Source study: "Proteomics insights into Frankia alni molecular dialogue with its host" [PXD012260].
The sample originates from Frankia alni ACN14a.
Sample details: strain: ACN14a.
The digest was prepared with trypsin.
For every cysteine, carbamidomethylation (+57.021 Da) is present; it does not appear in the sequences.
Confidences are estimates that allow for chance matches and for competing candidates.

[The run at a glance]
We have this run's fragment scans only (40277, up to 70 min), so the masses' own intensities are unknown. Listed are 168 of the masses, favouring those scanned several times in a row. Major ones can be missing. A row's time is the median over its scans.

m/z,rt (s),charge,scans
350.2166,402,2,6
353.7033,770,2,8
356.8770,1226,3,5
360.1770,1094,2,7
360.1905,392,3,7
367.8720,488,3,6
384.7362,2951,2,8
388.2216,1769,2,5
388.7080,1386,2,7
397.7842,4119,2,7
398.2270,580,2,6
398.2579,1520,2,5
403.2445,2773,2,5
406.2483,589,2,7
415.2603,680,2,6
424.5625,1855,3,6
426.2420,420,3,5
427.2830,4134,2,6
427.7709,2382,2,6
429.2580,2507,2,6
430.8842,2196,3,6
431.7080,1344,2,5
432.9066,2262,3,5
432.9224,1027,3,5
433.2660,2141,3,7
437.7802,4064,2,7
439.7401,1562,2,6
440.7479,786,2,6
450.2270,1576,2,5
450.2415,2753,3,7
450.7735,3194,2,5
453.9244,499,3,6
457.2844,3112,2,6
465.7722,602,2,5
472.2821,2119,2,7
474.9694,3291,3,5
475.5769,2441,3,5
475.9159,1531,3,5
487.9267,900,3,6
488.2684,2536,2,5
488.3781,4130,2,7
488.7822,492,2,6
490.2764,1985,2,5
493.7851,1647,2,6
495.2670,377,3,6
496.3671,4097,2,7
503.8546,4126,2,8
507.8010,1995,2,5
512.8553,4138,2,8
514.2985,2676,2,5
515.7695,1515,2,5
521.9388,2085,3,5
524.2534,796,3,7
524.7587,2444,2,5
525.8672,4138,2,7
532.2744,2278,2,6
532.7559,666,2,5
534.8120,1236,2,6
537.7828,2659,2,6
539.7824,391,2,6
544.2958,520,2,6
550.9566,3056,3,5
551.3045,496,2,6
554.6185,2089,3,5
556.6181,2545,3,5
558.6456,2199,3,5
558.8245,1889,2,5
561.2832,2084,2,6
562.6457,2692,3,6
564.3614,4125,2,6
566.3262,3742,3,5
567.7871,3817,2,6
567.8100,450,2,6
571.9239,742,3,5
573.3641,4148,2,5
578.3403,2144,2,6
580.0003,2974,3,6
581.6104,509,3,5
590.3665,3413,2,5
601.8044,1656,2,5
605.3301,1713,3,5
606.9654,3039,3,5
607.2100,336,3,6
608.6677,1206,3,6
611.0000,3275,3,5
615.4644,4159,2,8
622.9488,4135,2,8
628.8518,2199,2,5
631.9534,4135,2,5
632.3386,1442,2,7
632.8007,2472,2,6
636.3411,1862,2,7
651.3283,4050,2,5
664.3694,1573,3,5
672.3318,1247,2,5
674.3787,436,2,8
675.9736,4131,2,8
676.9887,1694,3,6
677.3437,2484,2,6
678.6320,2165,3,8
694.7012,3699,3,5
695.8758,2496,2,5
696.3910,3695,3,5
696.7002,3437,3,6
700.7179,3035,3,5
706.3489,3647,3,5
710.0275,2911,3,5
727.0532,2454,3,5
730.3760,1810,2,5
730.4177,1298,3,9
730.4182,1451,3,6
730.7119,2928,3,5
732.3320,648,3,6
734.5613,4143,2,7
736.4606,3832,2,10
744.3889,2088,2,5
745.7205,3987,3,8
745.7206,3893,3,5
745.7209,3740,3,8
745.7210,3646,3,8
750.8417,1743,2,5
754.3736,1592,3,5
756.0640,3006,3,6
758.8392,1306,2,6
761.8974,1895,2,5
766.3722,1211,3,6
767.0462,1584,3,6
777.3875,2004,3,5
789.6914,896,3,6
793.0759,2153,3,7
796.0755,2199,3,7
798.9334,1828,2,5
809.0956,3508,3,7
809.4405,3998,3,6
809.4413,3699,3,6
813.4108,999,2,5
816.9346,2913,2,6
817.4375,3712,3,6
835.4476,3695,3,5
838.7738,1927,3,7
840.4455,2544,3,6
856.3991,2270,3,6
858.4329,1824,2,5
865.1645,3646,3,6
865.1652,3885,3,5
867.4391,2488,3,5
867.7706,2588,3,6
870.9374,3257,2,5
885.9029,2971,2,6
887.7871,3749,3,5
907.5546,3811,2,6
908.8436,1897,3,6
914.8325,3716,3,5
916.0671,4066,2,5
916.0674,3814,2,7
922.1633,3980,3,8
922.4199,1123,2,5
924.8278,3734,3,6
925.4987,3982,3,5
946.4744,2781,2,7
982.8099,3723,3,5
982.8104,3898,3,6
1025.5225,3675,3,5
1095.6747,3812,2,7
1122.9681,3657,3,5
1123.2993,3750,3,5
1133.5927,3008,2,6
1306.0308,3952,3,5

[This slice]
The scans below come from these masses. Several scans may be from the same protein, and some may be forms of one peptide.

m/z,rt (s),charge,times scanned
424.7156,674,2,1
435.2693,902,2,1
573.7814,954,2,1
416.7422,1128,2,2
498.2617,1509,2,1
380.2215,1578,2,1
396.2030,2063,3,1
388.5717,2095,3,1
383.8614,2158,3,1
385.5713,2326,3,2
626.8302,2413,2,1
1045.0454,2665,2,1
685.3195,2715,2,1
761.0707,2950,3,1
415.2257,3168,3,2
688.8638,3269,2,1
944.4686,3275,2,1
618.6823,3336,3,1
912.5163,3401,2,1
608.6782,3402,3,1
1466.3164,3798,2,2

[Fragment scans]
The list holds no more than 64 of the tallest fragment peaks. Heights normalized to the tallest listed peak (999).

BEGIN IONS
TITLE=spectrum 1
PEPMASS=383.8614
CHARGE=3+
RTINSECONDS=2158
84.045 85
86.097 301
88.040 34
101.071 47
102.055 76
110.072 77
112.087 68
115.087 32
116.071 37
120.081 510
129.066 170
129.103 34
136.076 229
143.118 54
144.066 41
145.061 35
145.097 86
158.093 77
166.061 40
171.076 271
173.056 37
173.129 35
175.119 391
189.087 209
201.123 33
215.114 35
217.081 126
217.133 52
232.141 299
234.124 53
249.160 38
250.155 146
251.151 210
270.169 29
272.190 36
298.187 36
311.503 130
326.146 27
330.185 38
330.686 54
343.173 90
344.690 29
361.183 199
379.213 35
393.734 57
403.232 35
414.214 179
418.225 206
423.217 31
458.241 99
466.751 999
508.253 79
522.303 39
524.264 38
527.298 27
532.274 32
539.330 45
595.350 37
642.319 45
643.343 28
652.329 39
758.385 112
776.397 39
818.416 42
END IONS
Peptide call: LHYIDFEGR
Match probability: 99%
Other possibilities: nothing close
Annotation:
84.045 Imm-E-H2O
86.097 Imm-L/I
88.040 Imm-D
102.055 Imm-E
110.072 Imm-H
112.087 Imm-R-NH3
120.081 Imm-F
136.076 Imm-Y
158.093 y1-NH3
175.119 y1
215.114 y2-NH3
232.141 y2
251.151 b2
343.173 y3-H2O
361.183 y3
414.214 b3
508.253 y4
527.298 b4
642.319 b5

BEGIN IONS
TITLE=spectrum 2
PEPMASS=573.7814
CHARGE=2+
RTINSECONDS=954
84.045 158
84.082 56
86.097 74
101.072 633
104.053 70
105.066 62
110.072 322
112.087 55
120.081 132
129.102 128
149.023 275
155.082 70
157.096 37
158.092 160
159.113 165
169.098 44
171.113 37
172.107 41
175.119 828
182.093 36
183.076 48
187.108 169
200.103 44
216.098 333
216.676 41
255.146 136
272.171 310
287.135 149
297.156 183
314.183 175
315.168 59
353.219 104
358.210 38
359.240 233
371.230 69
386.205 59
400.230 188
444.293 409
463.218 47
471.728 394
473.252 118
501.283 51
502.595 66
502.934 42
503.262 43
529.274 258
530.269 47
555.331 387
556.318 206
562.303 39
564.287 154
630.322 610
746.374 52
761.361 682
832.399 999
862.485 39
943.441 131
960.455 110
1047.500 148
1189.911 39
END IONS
Peptide call: VSQAMTEQPR
Match probability: 99%
Other possibilities: nothing close
Annotation:
84.045 Imm-E-H2O
101.072 Imm-Q
104.053 Imm-M
112.087 Imm-R-NH3
158.092 y1-NH3
159.113 a2
169.098 b2-H2O
172.107 internal QA-CO
175.119 y1
187.108 b2
200.103 internal QA
216.098 internal SQ
255.146 y2-NH3
272.171 y2
287.135 internal SQA
297.156 b3-H2O
315.168 b3
358.210 a4
386.205 b4
400.230 y3
471.728 y8-H2O^2
529.274 y4
630.322 y5
761.361 y6
832.399 y7
943.441 y8-NH3
960.455 y8
1047.500 y9

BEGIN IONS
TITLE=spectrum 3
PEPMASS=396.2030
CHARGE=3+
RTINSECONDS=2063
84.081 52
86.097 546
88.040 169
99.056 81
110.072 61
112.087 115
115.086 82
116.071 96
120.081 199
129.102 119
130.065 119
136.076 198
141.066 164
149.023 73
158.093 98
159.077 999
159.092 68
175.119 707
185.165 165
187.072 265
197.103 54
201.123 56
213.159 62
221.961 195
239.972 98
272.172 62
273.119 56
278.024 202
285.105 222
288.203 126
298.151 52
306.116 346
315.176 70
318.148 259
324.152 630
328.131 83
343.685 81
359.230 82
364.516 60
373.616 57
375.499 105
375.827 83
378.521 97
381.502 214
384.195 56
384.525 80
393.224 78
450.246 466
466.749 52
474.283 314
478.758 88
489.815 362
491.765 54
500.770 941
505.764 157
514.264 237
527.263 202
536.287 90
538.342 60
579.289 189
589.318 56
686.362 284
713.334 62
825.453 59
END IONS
Peptide call: DATGRPDWLR
Match probability: 99%
Other possibilities: nothing close
Annotation:
86.097 Imm-L/I
88.040 a1
112.087 Imm-R-NH3
158.093 y1-NH3
159.077 a2
159.092 Imm-W
175.119 y1
187.072 b2
288.203 y2
315.176 internal TGR
343.685 y5^2
450.246 y7^2
474.283 y3
491.765 y8-H2O^2
500.770 y8^2
536.287 y9^2
686.362 y5

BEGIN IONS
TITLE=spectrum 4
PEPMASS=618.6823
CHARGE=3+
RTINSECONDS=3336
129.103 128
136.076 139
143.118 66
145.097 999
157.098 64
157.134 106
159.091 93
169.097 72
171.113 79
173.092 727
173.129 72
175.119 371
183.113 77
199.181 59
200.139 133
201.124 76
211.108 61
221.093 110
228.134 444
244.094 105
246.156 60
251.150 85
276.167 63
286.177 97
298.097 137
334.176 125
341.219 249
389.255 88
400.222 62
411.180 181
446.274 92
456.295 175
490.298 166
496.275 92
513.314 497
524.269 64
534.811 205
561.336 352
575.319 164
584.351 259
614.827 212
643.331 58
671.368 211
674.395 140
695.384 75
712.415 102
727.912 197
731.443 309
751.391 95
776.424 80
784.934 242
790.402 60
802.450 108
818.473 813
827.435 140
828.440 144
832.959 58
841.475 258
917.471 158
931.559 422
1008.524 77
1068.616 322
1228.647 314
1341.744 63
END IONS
Peptide call: TALNLLCHLSGIATLTR
Match probability: 99%
Other possibilities: nothing close
Annotation:
143.118 internal GI-CO
145.097 a2
171.113 internal GI
173.092 b2
173.129 internal LS-CO
175.119 y1
183.113 internal LS-H2O
200.139 internal LN-CO
201.124 internal LS
228.134 internal LN
251.150 internal HL
276.167 y2
286.177 b3
298.097 internal CH
341.219 internal LNL
389.255 y3
400.222 b4
411.180 internal LCH
490.298 y4
496.275 b5-NH3
524.269 internal LLCH
534.811 y10^2
561.336 y5
614.827 y11^2
671.368 y12^2
727.912 y13^2
731.443 y7
776.424 y14-NH3^2
784.934 y14^2
818.473 y8
832.959 y15-NH3^2
841.475 y15^2
931.559 y9
1068.616 y10
1228.647 y11
1341.744 y12

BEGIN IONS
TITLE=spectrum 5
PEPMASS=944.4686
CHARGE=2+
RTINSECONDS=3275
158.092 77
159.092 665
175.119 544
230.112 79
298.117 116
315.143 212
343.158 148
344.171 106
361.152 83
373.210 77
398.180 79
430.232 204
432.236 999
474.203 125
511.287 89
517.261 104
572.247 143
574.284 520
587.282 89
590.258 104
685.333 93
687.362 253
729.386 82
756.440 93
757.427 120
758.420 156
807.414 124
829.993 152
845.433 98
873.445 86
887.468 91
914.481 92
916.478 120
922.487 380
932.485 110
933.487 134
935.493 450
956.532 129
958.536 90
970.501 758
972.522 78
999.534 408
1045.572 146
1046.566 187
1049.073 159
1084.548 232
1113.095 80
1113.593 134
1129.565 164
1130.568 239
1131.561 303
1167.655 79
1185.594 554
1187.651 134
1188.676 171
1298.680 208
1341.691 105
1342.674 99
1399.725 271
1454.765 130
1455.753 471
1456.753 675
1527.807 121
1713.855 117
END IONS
Peptide call: SSWQTITNPWLGSGPEK
Match probability: 99%
Other possibilities: nothing close
Annotation:
159.092 Imm-W
361.152 b3
373.210 y3
398.180 internal NPW
430.232 y4
517.261 y5
572.247 b5-H2O
574.284 y6
590.258 b5
685.333 b6-H2O
687.362 y7
873.445 y8
970.501 y9
1084.548 y10
1185.594 y11
1298.680 y12
1399.725 y13
1713.855 y15

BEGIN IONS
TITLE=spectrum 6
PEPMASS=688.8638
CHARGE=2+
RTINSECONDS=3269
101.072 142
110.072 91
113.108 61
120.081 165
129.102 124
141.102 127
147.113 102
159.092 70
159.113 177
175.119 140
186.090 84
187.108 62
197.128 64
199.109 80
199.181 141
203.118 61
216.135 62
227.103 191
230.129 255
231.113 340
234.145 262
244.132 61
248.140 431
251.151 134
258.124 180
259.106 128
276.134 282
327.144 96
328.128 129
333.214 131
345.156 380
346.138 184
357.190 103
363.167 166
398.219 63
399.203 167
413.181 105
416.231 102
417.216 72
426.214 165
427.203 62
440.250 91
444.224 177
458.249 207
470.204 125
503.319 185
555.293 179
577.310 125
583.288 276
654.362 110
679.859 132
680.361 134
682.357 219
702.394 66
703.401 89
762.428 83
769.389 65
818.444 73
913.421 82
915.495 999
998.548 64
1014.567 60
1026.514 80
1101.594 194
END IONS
Peptide call: QFSVPEWGLVSK
Match probability: 99%
Other possibilities: nothing close
Annotation:
101.072 a1
120.081 Imm-F
129.102 y1-H2O
147.113 y1
159.092 Imm-W
159.113 internal SV-CO
187.108 internal SV
197.128 internal VP
199.109 internal PE-CO
216.135 y2-H2O
227.103 internal PE
234.145 y2
248.140 a2
258.124 b2-H2O
259.106 b2-NH3
276.134 b2
333.214 y3
345.156 b3-H2O
346.138 b3-NH3
357.190 internal WGL
363.167 b3
413.181 internal PEW
444.224 b4-H2O
458.249 y8^2
470.204 internal PEWG
503.319 y5
583.288 internal PEWGL
679.859 precursor-H2O^2
680.361 precursor-H2O^2 iso1
682.357 internal PEWGLV
818.444 y7
913.421 b8-H2O
915.495 y8
1014.567 y9
1026.514 b9-H2O
1101.594 y10

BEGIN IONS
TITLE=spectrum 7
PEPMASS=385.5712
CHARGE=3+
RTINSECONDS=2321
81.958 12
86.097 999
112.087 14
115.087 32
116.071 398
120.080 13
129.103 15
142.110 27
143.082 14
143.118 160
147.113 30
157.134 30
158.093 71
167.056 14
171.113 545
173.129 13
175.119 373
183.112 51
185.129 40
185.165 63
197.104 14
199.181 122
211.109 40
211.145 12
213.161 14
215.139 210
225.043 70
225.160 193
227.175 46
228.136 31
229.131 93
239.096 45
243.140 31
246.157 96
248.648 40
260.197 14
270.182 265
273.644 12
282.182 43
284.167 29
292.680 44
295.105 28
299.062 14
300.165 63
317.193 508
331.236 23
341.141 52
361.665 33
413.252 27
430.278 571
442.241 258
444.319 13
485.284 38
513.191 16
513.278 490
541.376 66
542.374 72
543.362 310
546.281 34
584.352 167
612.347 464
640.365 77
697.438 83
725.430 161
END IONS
Peptide call: GRLDAVLIAAR
Match probability: 99%
Other possibilities: nothing close
Annotation:
86.097 Imm-L/I
112.087 Imm-R-NH3
115.087 internal AA-CO
143.082 internal AA
143.118 internal AV-CO
157.134 internal IA-CO
158.093 y1-NH3
171.113 internal AV
175.119 y1
185.129 internal IA
185.165 internal VL-CO
197.104 b2-NH3
199.181 internal LI-CO
213.161 internal VL
227.175 internal LI
229.131 y2-NH3
246.157 y2
300.165 y3-NH3
317.193 y3
413.252 y4-NH3
430.278 y4
442.241 b4
485.284 a5
513.278 b5
543.362 y5
584.352 a6
612.347 b6
697.438 a7
725.430 b7

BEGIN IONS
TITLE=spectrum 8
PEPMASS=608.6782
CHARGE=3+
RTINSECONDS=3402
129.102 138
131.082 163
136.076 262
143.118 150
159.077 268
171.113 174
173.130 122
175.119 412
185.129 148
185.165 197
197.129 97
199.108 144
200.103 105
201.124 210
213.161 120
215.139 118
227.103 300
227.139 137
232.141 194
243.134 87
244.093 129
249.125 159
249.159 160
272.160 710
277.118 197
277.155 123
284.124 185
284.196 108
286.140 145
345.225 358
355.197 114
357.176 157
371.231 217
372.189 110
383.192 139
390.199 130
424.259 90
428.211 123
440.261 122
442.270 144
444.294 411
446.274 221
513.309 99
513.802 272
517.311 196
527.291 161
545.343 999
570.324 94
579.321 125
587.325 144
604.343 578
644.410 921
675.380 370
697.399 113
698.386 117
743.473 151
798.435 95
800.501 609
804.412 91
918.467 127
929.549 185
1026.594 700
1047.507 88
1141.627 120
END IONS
Peptide call: SALVAAGLDPEGVVTVIGR
Match probability: 99%
Other possibilities: nothing close
Annotation:
131.082 a2
143.118 internal VA-CO
159.077 b2
171.113 internal VA
173.130 internal VT-CO
175.119 y1
185.129 internal AL
185.165 internal LV-CO
199.108 internal PE-CO
200.103 internal AAG
201.124 internal VT
213.161 internal LV
227.103 internal PE
232.141 y2
272.160 b3
284.124 internal PEG
284.196 internal ALV
286.140 internal GLD
345.225 y3
357.176 internal AGLD
371.231 b4
383.192 internal GLDP
424.259 b5-H2O
442.270 b5
444.294 y4
513.309 b6
513.802 y10^2
545.343 y5
570.324 b7
644.410 y6
743.473 y7
798.435 b9
800.501 y8
929.549 y9
1026.594 y10
1141.627 y11
Looks chimeric with: EFLIYLENEASASAIR, charge 3, m/z 609.32; its peaks: b2 277.118, y4 446.274, y5 517.311, y6 604.343, y7 675.380, y9 918.467, y10 1047.507

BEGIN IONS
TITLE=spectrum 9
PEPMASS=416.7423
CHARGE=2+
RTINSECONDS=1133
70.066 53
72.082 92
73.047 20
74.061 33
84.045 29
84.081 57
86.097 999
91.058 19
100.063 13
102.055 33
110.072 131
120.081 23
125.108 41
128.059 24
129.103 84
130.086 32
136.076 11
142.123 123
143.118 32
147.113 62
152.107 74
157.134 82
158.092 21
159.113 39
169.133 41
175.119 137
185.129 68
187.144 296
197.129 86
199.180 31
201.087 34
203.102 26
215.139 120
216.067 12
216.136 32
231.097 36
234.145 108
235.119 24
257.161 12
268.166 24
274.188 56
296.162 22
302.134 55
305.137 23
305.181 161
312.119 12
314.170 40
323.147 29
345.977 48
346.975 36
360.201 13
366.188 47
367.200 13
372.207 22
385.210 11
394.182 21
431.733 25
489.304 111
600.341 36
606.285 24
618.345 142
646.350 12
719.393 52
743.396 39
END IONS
Peptide call: LTEAIASK
Match probability: 99%
Other possibilities: nothing close
Annotation:
74.061 Imm-T
84.045 Imm-E-H2O
84.081 Imm-K-NH3
86.097 Imm-L/I
102.055 Imm-E
129.103 y1-H2O
130.086 y1-NH3
147.113 y1
157.134 internal AI-CO
185.129 internal AI
187.144 a2
197.129 b2-H2O
201.087 internal EA
203.102 internal TE-CO
215.139 b2
216.136 y2-H2O
231.097 internal TE
234.145 y2
296.162 internal EAI-H2O
302.134 internal TEA
305.181 y3
314.170 internal EAI
360.201 y7^2
385.210 internal EAIA
489.304 y5
600.341 y6-H2O
618.345 y6
719.393 y7

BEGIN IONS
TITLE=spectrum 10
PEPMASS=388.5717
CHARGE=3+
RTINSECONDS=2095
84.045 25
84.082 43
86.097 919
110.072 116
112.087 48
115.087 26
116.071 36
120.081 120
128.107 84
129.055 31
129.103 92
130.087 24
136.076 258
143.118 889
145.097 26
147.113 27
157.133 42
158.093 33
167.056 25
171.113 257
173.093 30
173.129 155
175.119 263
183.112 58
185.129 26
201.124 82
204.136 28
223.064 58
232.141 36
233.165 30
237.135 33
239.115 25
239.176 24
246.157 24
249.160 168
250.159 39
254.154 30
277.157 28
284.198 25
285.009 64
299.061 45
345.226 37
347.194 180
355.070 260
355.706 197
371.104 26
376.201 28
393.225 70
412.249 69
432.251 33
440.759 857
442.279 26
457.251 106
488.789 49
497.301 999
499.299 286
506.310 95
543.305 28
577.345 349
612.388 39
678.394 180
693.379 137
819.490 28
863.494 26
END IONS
Peptide call: GLLGLPRPANR
Match probability: 99%
Other possibilities: nothing close
Annotation:
86.097 Imm-L/I
112.087 Imm-R-NH3
143.118 a2
158.093 y1-NH3
171.113 b2
175.119 y1
284.198 b3
345.226 b7-H2O^2
347.194 y6-NH3^2
355.706 y6^2
412.249 y7^2
440.759 y8^2
457.251 y4
488.789 y9-NH3^2
497.301 y9^2
693.379 y6-NH3
Looks chimeric with: VTALFAR, charge 2, m/z 389.23; its peaks: b2 201.124, y2 246.157, y3 393.225, y4 506.310, y5 577.345, y6 678.394

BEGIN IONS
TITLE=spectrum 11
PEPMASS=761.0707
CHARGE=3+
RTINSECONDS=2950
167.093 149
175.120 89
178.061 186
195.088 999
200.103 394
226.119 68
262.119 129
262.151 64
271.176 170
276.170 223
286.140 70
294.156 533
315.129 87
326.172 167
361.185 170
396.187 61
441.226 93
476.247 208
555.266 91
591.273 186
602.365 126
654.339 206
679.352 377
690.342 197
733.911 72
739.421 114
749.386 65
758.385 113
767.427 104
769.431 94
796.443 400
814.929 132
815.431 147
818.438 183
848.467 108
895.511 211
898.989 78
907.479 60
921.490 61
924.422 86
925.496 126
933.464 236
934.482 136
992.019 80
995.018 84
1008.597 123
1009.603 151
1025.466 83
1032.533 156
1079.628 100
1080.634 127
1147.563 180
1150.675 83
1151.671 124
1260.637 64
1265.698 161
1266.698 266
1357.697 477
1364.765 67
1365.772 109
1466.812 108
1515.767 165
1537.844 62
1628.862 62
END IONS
Peptide call: AGAVDATSAATVDAALVGHGALVSR selected as M+1
Match probability: 99%
Other possibilities: nothing close
Annotation:
175.120 y1
200.103 b3
262.151 y2
286.140 internal AVD
294.156 internal VGH
396.187 b5-H2O
602.365 y6
739.421 y7
796.443 y8
895.511 y9
925.496 y20-NH3^2
1008.597 y10
1009.603 y10 iso1
1032.533 y22-NH3^2
1079.628 y11
1080.634 y11 iso1
1150.675 y12
1151.671 y12 iso1
1265.698 y13
1266.698 y13 iso1
1364.765 y14
1365.772 y14 iso1

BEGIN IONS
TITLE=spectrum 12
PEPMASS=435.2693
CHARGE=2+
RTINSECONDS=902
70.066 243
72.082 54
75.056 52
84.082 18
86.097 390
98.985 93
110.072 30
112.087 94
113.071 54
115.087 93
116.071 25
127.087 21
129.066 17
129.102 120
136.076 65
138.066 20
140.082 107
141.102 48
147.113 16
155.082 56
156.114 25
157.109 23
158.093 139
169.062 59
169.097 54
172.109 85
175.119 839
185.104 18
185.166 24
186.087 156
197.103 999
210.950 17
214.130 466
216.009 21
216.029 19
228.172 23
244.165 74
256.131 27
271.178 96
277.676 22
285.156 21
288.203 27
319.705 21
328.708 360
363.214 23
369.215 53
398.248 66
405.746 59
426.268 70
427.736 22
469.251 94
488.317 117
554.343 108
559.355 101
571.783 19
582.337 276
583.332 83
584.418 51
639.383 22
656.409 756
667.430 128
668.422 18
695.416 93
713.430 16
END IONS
Peptide call: GRPASIIR
Match probability: 99%
Other possibilities: nothing close
Annotation:
70.066 Imm-P
86.097 Imm-L/I
112.087 Imm-R-NH3
141.102 internal PA-CO
157.109 y1-H2O
158.093 y1-NH3
169.097 internal PA
175.119 y1
197.103 b2-NH3
214.130 b2
256.131 internal PAS
271.178 y2-NH3
288.203 y2
319.705 y6-H2O^2
328.708 y6^2
369.215 internal PASI
398.248 y7-NH3^2
426.268 precursor-H2O^2
469.251 b5
488.317 y4
554.343 a6
559.355 y5
582.337 b6
639.383 y6-NH3
656.409 y6
667.430 a7
695.416 b7

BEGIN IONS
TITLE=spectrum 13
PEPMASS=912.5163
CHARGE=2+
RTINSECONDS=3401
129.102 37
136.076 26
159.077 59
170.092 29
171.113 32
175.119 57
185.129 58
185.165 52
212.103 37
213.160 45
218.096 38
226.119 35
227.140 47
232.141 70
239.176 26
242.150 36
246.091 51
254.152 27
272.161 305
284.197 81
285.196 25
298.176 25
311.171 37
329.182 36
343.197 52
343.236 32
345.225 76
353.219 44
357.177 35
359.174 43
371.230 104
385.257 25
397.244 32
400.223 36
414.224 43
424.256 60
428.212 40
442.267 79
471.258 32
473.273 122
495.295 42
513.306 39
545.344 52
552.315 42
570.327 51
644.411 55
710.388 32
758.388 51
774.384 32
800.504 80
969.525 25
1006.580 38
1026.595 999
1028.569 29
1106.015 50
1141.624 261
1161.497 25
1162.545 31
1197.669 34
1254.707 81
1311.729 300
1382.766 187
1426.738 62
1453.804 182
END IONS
Same neutral mass as scan 8, in a different charge state and at about the same time. The peaks in common include scan 8's y1, y2, y3, y5, y6, y8, y10 and y11.
Peptide call: SALVAAGLDPEGVVTVIGR
Match probability: 99%
Other possibilities: nothing close
Annotation:
159.077 b2
171.113 internal VA
175.119 y1
185.129 internal AL
185.165 internal LV-CO
213.160 internal LV
232.141 y2
242.150 internal VAA
254.152 b3-H2O
272.161 b3
284.197 internal ALV
343.236 a4
345.225 y3
353.219 b4-H2O
357.177 internal AGLD
371.230 b4
424.256 b5-H2O
442.267 b5
495.295 b6-H2O
513.306 b6
545.344 y5
552.315 b7-H2O
570.327 b7
644.411 y6
800.504 y8
1026.595 y10
1141.624 y11
1254.707 y12
1311.729 y13
1382.766 y14
1453.804 y15

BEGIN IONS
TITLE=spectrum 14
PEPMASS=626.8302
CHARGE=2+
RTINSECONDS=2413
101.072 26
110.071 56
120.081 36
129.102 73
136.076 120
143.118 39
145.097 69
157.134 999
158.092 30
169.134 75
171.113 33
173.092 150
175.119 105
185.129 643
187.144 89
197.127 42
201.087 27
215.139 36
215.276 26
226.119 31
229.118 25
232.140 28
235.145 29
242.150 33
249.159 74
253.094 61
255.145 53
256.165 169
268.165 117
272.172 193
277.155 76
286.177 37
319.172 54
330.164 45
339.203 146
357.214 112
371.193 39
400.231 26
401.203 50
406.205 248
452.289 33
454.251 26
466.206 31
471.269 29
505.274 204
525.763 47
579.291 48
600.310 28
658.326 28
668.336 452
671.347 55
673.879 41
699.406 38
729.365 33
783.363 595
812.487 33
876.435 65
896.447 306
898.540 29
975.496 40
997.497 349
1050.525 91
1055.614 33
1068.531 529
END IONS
Peptide call: AIATLDYVSSGR
Match probability: 99%
Other possibilities: nothing close
Annotation:
136.076 Imm-Y
145.097 internal AT-CO
157.134 a2
158.092 y1-NH3
173.092 internal AT
175.119 y1
185.129 b2
187.144 internal TL-CO
197.127 internal TL-H2O
215.139 internal TL
229.118 internal LD
232.140 y2
256.165 b3
268.165 internal IAT-H2O
286.177 internal IAT
319.172 y3
330.164 internal TLD
339.203 b4-H2O
357.214 b4
401.203 internal ATLD
406.205 y4
452.289 b5-H2O
505.274 y5
525.763 y10-H2O^2
668.336 y6
783.363 y7
896.447 y8
997.497 y9
1050.525 y10-H2O
1068.531 y10

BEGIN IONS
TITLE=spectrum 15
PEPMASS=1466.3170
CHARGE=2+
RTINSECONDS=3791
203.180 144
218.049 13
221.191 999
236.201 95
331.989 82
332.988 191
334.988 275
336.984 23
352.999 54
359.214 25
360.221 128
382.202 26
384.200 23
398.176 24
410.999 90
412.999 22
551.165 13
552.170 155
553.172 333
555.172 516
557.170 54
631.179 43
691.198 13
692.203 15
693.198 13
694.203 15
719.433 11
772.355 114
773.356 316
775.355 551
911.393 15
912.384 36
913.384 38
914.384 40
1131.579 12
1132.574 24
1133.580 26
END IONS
Peptide call: unknown

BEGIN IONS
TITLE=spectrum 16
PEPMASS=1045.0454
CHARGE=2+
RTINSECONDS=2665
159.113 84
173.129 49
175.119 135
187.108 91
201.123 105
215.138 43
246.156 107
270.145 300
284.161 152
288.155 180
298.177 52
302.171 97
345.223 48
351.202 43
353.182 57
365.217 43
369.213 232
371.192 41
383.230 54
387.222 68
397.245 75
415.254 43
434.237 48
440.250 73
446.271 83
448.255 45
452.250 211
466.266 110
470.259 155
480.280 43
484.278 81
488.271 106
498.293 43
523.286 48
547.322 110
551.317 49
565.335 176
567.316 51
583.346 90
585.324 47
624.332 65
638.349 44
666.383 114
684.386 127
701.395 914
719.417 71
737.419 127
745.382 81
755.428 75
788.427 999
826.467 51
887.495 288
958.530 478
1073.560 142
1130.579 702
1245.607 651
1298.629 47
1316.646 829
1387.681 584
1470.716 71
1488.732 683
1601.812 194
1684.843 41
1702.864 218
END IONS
Peptide call: SVTVTLTAADGDAVSPGTTVAR
Match probability: 99%
Other possibilities: nothing close
Annotation:
159.113 a2
173.129 internal VT-CO
175.119 y1
187.108 b2
201.123 internal VT
215.138 internal TL
246.156 y2
270.145 b3-H2O
284.161 internal VSP
288.155 b3
302.171 internal TVT
345.223 y3
369.213 b4-H2O
387.222 b4
415.254 internal TVTL
446.271 y4
470.259 b5-H2O
488.271 b5
547.322 y5
583.346 b6-H2O
684.386 b7-H2O
701.395 y7
755.428 b8-H2O
788.427 y8
826.467 b9-H2O
887.495 y9
958.530 y10
1073.560 y11
1130.579 y12
1245.607 y13
1298.629 y14-H2O
1316.646 y14
1387.681 y15
1470.716 y16-H2O
1488.732 y16
1601.812 y17
1684.843 y18-H2O
1702.864 y18

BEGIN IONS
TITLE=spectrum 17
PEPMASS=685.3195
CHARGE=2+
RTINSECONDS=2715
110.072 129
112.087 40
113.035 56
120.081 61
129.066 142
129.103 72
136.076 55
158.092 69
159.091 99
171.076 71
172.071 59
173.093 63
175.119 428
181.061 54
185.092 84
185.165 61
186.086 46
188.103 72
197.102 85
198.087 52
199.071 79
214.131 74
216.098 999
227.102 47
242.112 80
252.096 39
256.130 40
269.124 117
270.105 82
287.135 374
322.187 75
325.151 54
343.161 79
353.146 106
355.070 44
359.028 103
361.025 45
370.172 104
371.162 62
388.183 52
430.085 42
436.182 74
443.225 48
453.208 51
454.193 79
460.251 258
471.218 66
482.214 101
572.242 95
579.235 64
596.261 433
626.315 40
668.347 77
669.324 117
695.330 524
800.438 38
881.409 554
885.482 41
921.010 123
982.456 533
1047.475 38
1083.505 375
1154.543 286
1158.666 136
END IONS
Peptide call: TNATTWVNCFR
Match probability: 99%
Other possibilities: nothing close
Annotation:
112.087 Imm-R-NH3
120.081 Imm-F
158.092 y1-NH3
159.091 Imm-W
173.093 internal AT
175.119 y1
186.086 internal NA
188.103 a2
198.087 b2-H2O
199.071 b2-NH3
216.098 b2
269.124 b3-H2O
270.105 b3-NH3
287.135 b3
322.187 y2
370.172 b4-H2O
388.183 b4
471.218 b5-H2O
482.214 y3
579.235 y4-NH3
596.261 y4
695.330 y5
881.409 y6
982.456 y7
1083.505 y8
1154.543 y9

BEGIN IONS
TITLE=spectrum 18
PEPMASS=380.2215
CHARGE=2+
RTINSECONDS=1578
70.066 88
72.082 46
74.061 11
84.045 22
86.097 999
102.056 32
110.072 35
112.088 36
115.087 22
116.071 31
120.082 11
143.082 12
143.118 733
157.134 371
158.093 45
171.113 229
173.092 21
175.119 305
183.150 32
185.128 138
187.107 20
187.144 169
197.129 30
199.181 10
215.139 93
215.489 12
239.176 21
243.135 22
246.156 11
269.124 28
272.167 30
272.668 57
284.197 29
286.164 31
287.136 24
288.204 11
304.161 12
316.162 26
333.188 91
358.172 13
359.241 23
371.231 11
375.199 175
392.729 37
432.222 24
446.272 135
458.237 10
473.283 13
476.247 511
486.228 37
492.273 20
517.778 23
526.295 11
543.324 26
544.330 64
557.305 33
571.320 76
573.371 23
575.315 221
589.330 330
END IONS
Peptide call: GLLTAER
Match probability: 99%
Other possibilities: nothing close
Annotation:
74.061 Imm-T
84.045 Imm-E-H2O
86.097 Imm-L/I
102.056 Imm-E
112.088 Imm-R-NH3
143.118 a2
158.093 y1-NH3
171.113 b2
173.092 internal TA
175.119 y1
187.144 internal LT-CO
197.129 internal LT-H2O
215.139 internal LT
284.197 b3
286.164 y5-H2O^2
287.136 y2-NH3
304.161 y2
358.172 y3-NH3
375.199 y3
458.237 y4-H2O
476.247 y4
571.320 y5-H2O
589.330 y5

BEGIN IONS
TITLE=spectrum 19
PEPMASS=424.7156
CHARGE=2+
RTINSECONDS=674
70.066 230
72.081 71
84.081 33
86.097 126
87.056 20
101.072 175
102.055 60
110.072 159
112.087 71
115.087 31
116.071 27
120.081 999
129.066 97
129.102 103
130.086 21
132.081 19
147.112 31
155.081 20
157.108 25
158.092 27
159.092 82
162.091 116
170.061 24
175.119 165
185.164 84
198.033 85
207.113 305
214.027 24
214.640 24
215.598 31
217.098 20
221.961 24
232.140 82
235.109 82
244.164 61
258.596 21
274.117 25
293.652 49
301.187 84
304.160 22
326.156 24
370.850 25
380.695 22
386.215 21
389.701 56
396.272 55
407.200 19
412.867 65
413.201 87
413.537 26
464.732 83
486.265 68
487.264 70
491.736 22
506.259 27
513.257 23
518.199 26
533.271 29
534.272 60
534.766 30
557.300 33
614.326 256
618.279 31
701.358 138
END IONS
Peptide call: FSGAGQGPK
Match probability: 99%
Other possibilities: nothing close
Annotation:
70.066 Imm-P
84.081 Imm-K-NH3
101.072 Imm-Q
120.081 Imm-F
129.066 internal GA
129.102 y1-H2O
130.086 y1-NH3
147.112 y1
155.081 internal GP
207.113 a2
217.098 b2-H2O
235.109 b2
244.164 y2
274.117 b3-H2O
301.187 y3
486.265 y5
557.300 y6
614.326 y7
701.358 y8

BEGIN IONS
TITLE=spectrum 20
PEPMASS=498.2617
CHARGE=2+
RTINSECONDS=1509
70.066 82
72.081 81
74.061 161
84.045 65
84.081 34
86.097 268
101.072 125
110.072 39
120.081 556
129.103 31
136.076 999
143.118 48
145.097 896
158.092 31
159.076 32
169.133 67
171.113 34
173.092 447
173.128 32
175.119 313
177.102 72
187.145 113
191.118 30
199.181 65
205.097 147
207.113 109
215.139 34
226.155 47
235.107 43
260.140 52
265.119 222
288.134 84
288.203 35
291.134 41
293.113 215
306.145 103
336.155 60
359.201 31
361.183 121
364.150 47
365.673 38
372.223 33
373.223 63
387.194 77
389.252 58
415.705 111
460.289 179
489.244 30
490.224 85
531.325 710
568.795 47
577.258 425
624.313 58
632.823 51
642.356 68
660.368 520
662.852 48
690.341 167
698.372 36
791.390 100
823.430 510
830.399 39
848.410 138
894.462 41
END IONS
Peptide call: TAYEAATLR
Match probability: 99%
Other possibilities: nothing close
Annotation:
74.061 a1
84.045 Imm-E-H2O
86.097 Imm-L/I
136.076 Imm-Y
145.097 a2
158.092 y1-NH3
173.092 b2
175.119 y1
187.145 internal TL-CO
207.113 internal AY-CO
215.139 internal TL
235.107 internal AY
265.119 internal YE-CO
288.203 y2
293.113 internal YE
336.155 b3
364.150 internal AYE
372.223 y3-NH3
389.252 y3
460.289 y4
531.325 y5
642.356 y6-H2O
660.368 y6
823.430 y7
894.462 y8
Looks chimeric with: FGTLSEGER, charge 2, m/z 498.24; its peaks: b2 205.097, b3 306.145, y3 361.183, y4 490.224, y5 577.258, y6 690.341, y7 791.390, y8 848.410

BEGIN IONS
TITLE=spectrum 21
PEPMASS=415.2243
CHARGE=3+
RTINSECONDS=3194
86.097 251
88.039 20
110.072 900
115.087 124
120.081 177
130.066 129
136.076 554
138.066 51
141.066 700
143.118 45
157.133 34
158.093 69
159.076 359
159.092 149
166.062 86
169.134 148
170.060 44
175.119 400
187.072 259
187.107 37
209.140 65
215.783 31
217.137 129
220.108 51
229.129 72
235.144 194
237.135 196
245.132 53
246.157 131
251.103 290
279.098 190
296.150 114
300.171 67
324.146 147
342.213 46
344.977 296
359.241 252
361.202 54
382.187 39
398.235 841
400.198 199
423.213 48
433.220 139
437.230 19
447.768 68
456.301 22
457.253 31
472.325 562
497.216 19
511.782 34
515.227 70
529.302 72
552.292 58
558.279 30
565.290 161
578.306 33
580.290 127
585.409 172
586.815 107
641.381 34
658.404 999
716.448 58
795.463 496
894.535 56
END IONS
Peptide call: ADYVHWLLAR
Match probability: 99%
Other possibilities: nothing close
Annotation:
86.097 Imm-L/I
88.039 Imm-D
110.072 Imm-H
136.076 Imm-Y
158.093 y1-NH3
159.076 a2
159.092 Imm-W
175.119 y1
187.072 b2
209.140 internal VH-CO
229.129 y2-NH3
237.135 internal VH
246.157 y2
251.103 internal DY-CO
279.098 internal DY
296.150 internal HW-CO
300.171 internal WL
324.146 internal HW
342.213 y3-NH3
359.241 y3
398.235 y6^2
400.198 internal YVH
423.213 internal VHW
437.230 internal HWL
447.768 y7^2
472.325 y4
515.227 internal DYVH
529.302 y8^2
578.306 y9-NH3^2
586.815 y9^2
641.381 y5-NH3
658.404 y5
795.463 y6
894.535 y7

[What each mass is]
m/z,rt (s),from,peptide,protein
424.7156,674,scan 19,FSGAGQGPK,HipA-like kinase domain-containing protein (Q0RPV7)
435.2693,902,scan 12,GRPASIIR,GH26 domain-containing protein (Q0RSX4)
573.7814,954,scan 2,VSQAMTEQPR,Uncharacterized protein (Q0RCB1)
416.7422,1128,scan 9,LTEAIASK,Uncharacterized protein (Q0RCB1)
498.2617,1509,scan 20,TAYEAATLR,FMNH2-utilizing oxygenase (Q0RG63)
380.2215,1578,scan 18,GLLTAER,nadC
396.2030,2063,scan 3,DATGRPDWLR,HipA-like kinase domain-containing protein (Q0RPV7)
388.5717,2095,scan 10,GLLGLPRPANR,FMNH2-utilizing oxygenase (Q0RG63)
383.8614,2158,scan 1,LHYIDFEGR,FMNH2-utilizing oxygenase (Q0RG63)
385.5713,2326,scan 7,GRLDAVLIAAR,FMNH2-utilizing oxygenase (Q0RG63)
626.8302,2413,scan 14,AIATLDYVSSGR,FMNH2-utilizing oxygenase (Q0RG63)
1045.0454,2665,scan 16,SVTVTLTAADGDAVSPGTTVAR,nadC
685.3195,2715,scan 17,TNATTWVNCFR,GH26 domain-containing protein (Q0RSX4)
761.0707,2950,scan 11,AGAVDATSAATVDAALVGHGALVSR selected as M+1,nadC
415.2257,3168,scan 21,ADYVHWLLAR,HipA-like kinase domain-containing protein (Q0RPV7)
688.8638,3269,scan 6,QFSVPEWGLVSK,GH26 domain-containing protein (Q0RSX4)
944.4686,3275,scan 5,SSWQTITNPWLGSGPEK,GH26 domain-containing protein (Q0RSX4)
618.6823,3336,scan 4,TALNLLCHLSGIATLTR,nadC
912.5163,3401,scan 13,SALVAAGLDPEGVVTVIGR,nadC
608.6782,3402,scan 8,SALVAAGLDPEGVVTVIGR,nadC
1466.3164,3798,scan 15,unknown,-

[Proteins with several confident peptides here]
- Scans 1, 7, 10, 14 and 20: 5 peptides of FMNH2-utilizing oxygenase (FRAAL4885, Q0RG63). These scans cover residues 90-100, 127-138, 218-226 and 388-407 of its 420 residues.
- Scans 2 and 9: 2 peptides of Uncharacterized protein (FRAAL6293, Q0RCB1). These scans cover residues 25-42 of its 63 residues.
- Scans 3, 19 and 21: 3 peptides of HipA-like kinase domain-containing protein (FRAAL1770, Q0RPV7). These scans cover residues 35-43, 225-234 and 275-284 of its 302 residues.
- Scans 4, 8, 11, 13, 16 and 18: 5 peptides of Nicotinate-nucleotide pyrophosphorylase [carboxylating] (nadC, Q0RB91). These scans cover residues 41-59, 77-101, 123-144 and 151-174 of its 358 residues.
- Scans 5, 6, 12 and 17: 4 peptides of GH26 domain-containing protein (FRAAL0656, Q0RSX4). These scans cover residues 194-210, 255-262, 279-289 and 368-379 of its 447 residues.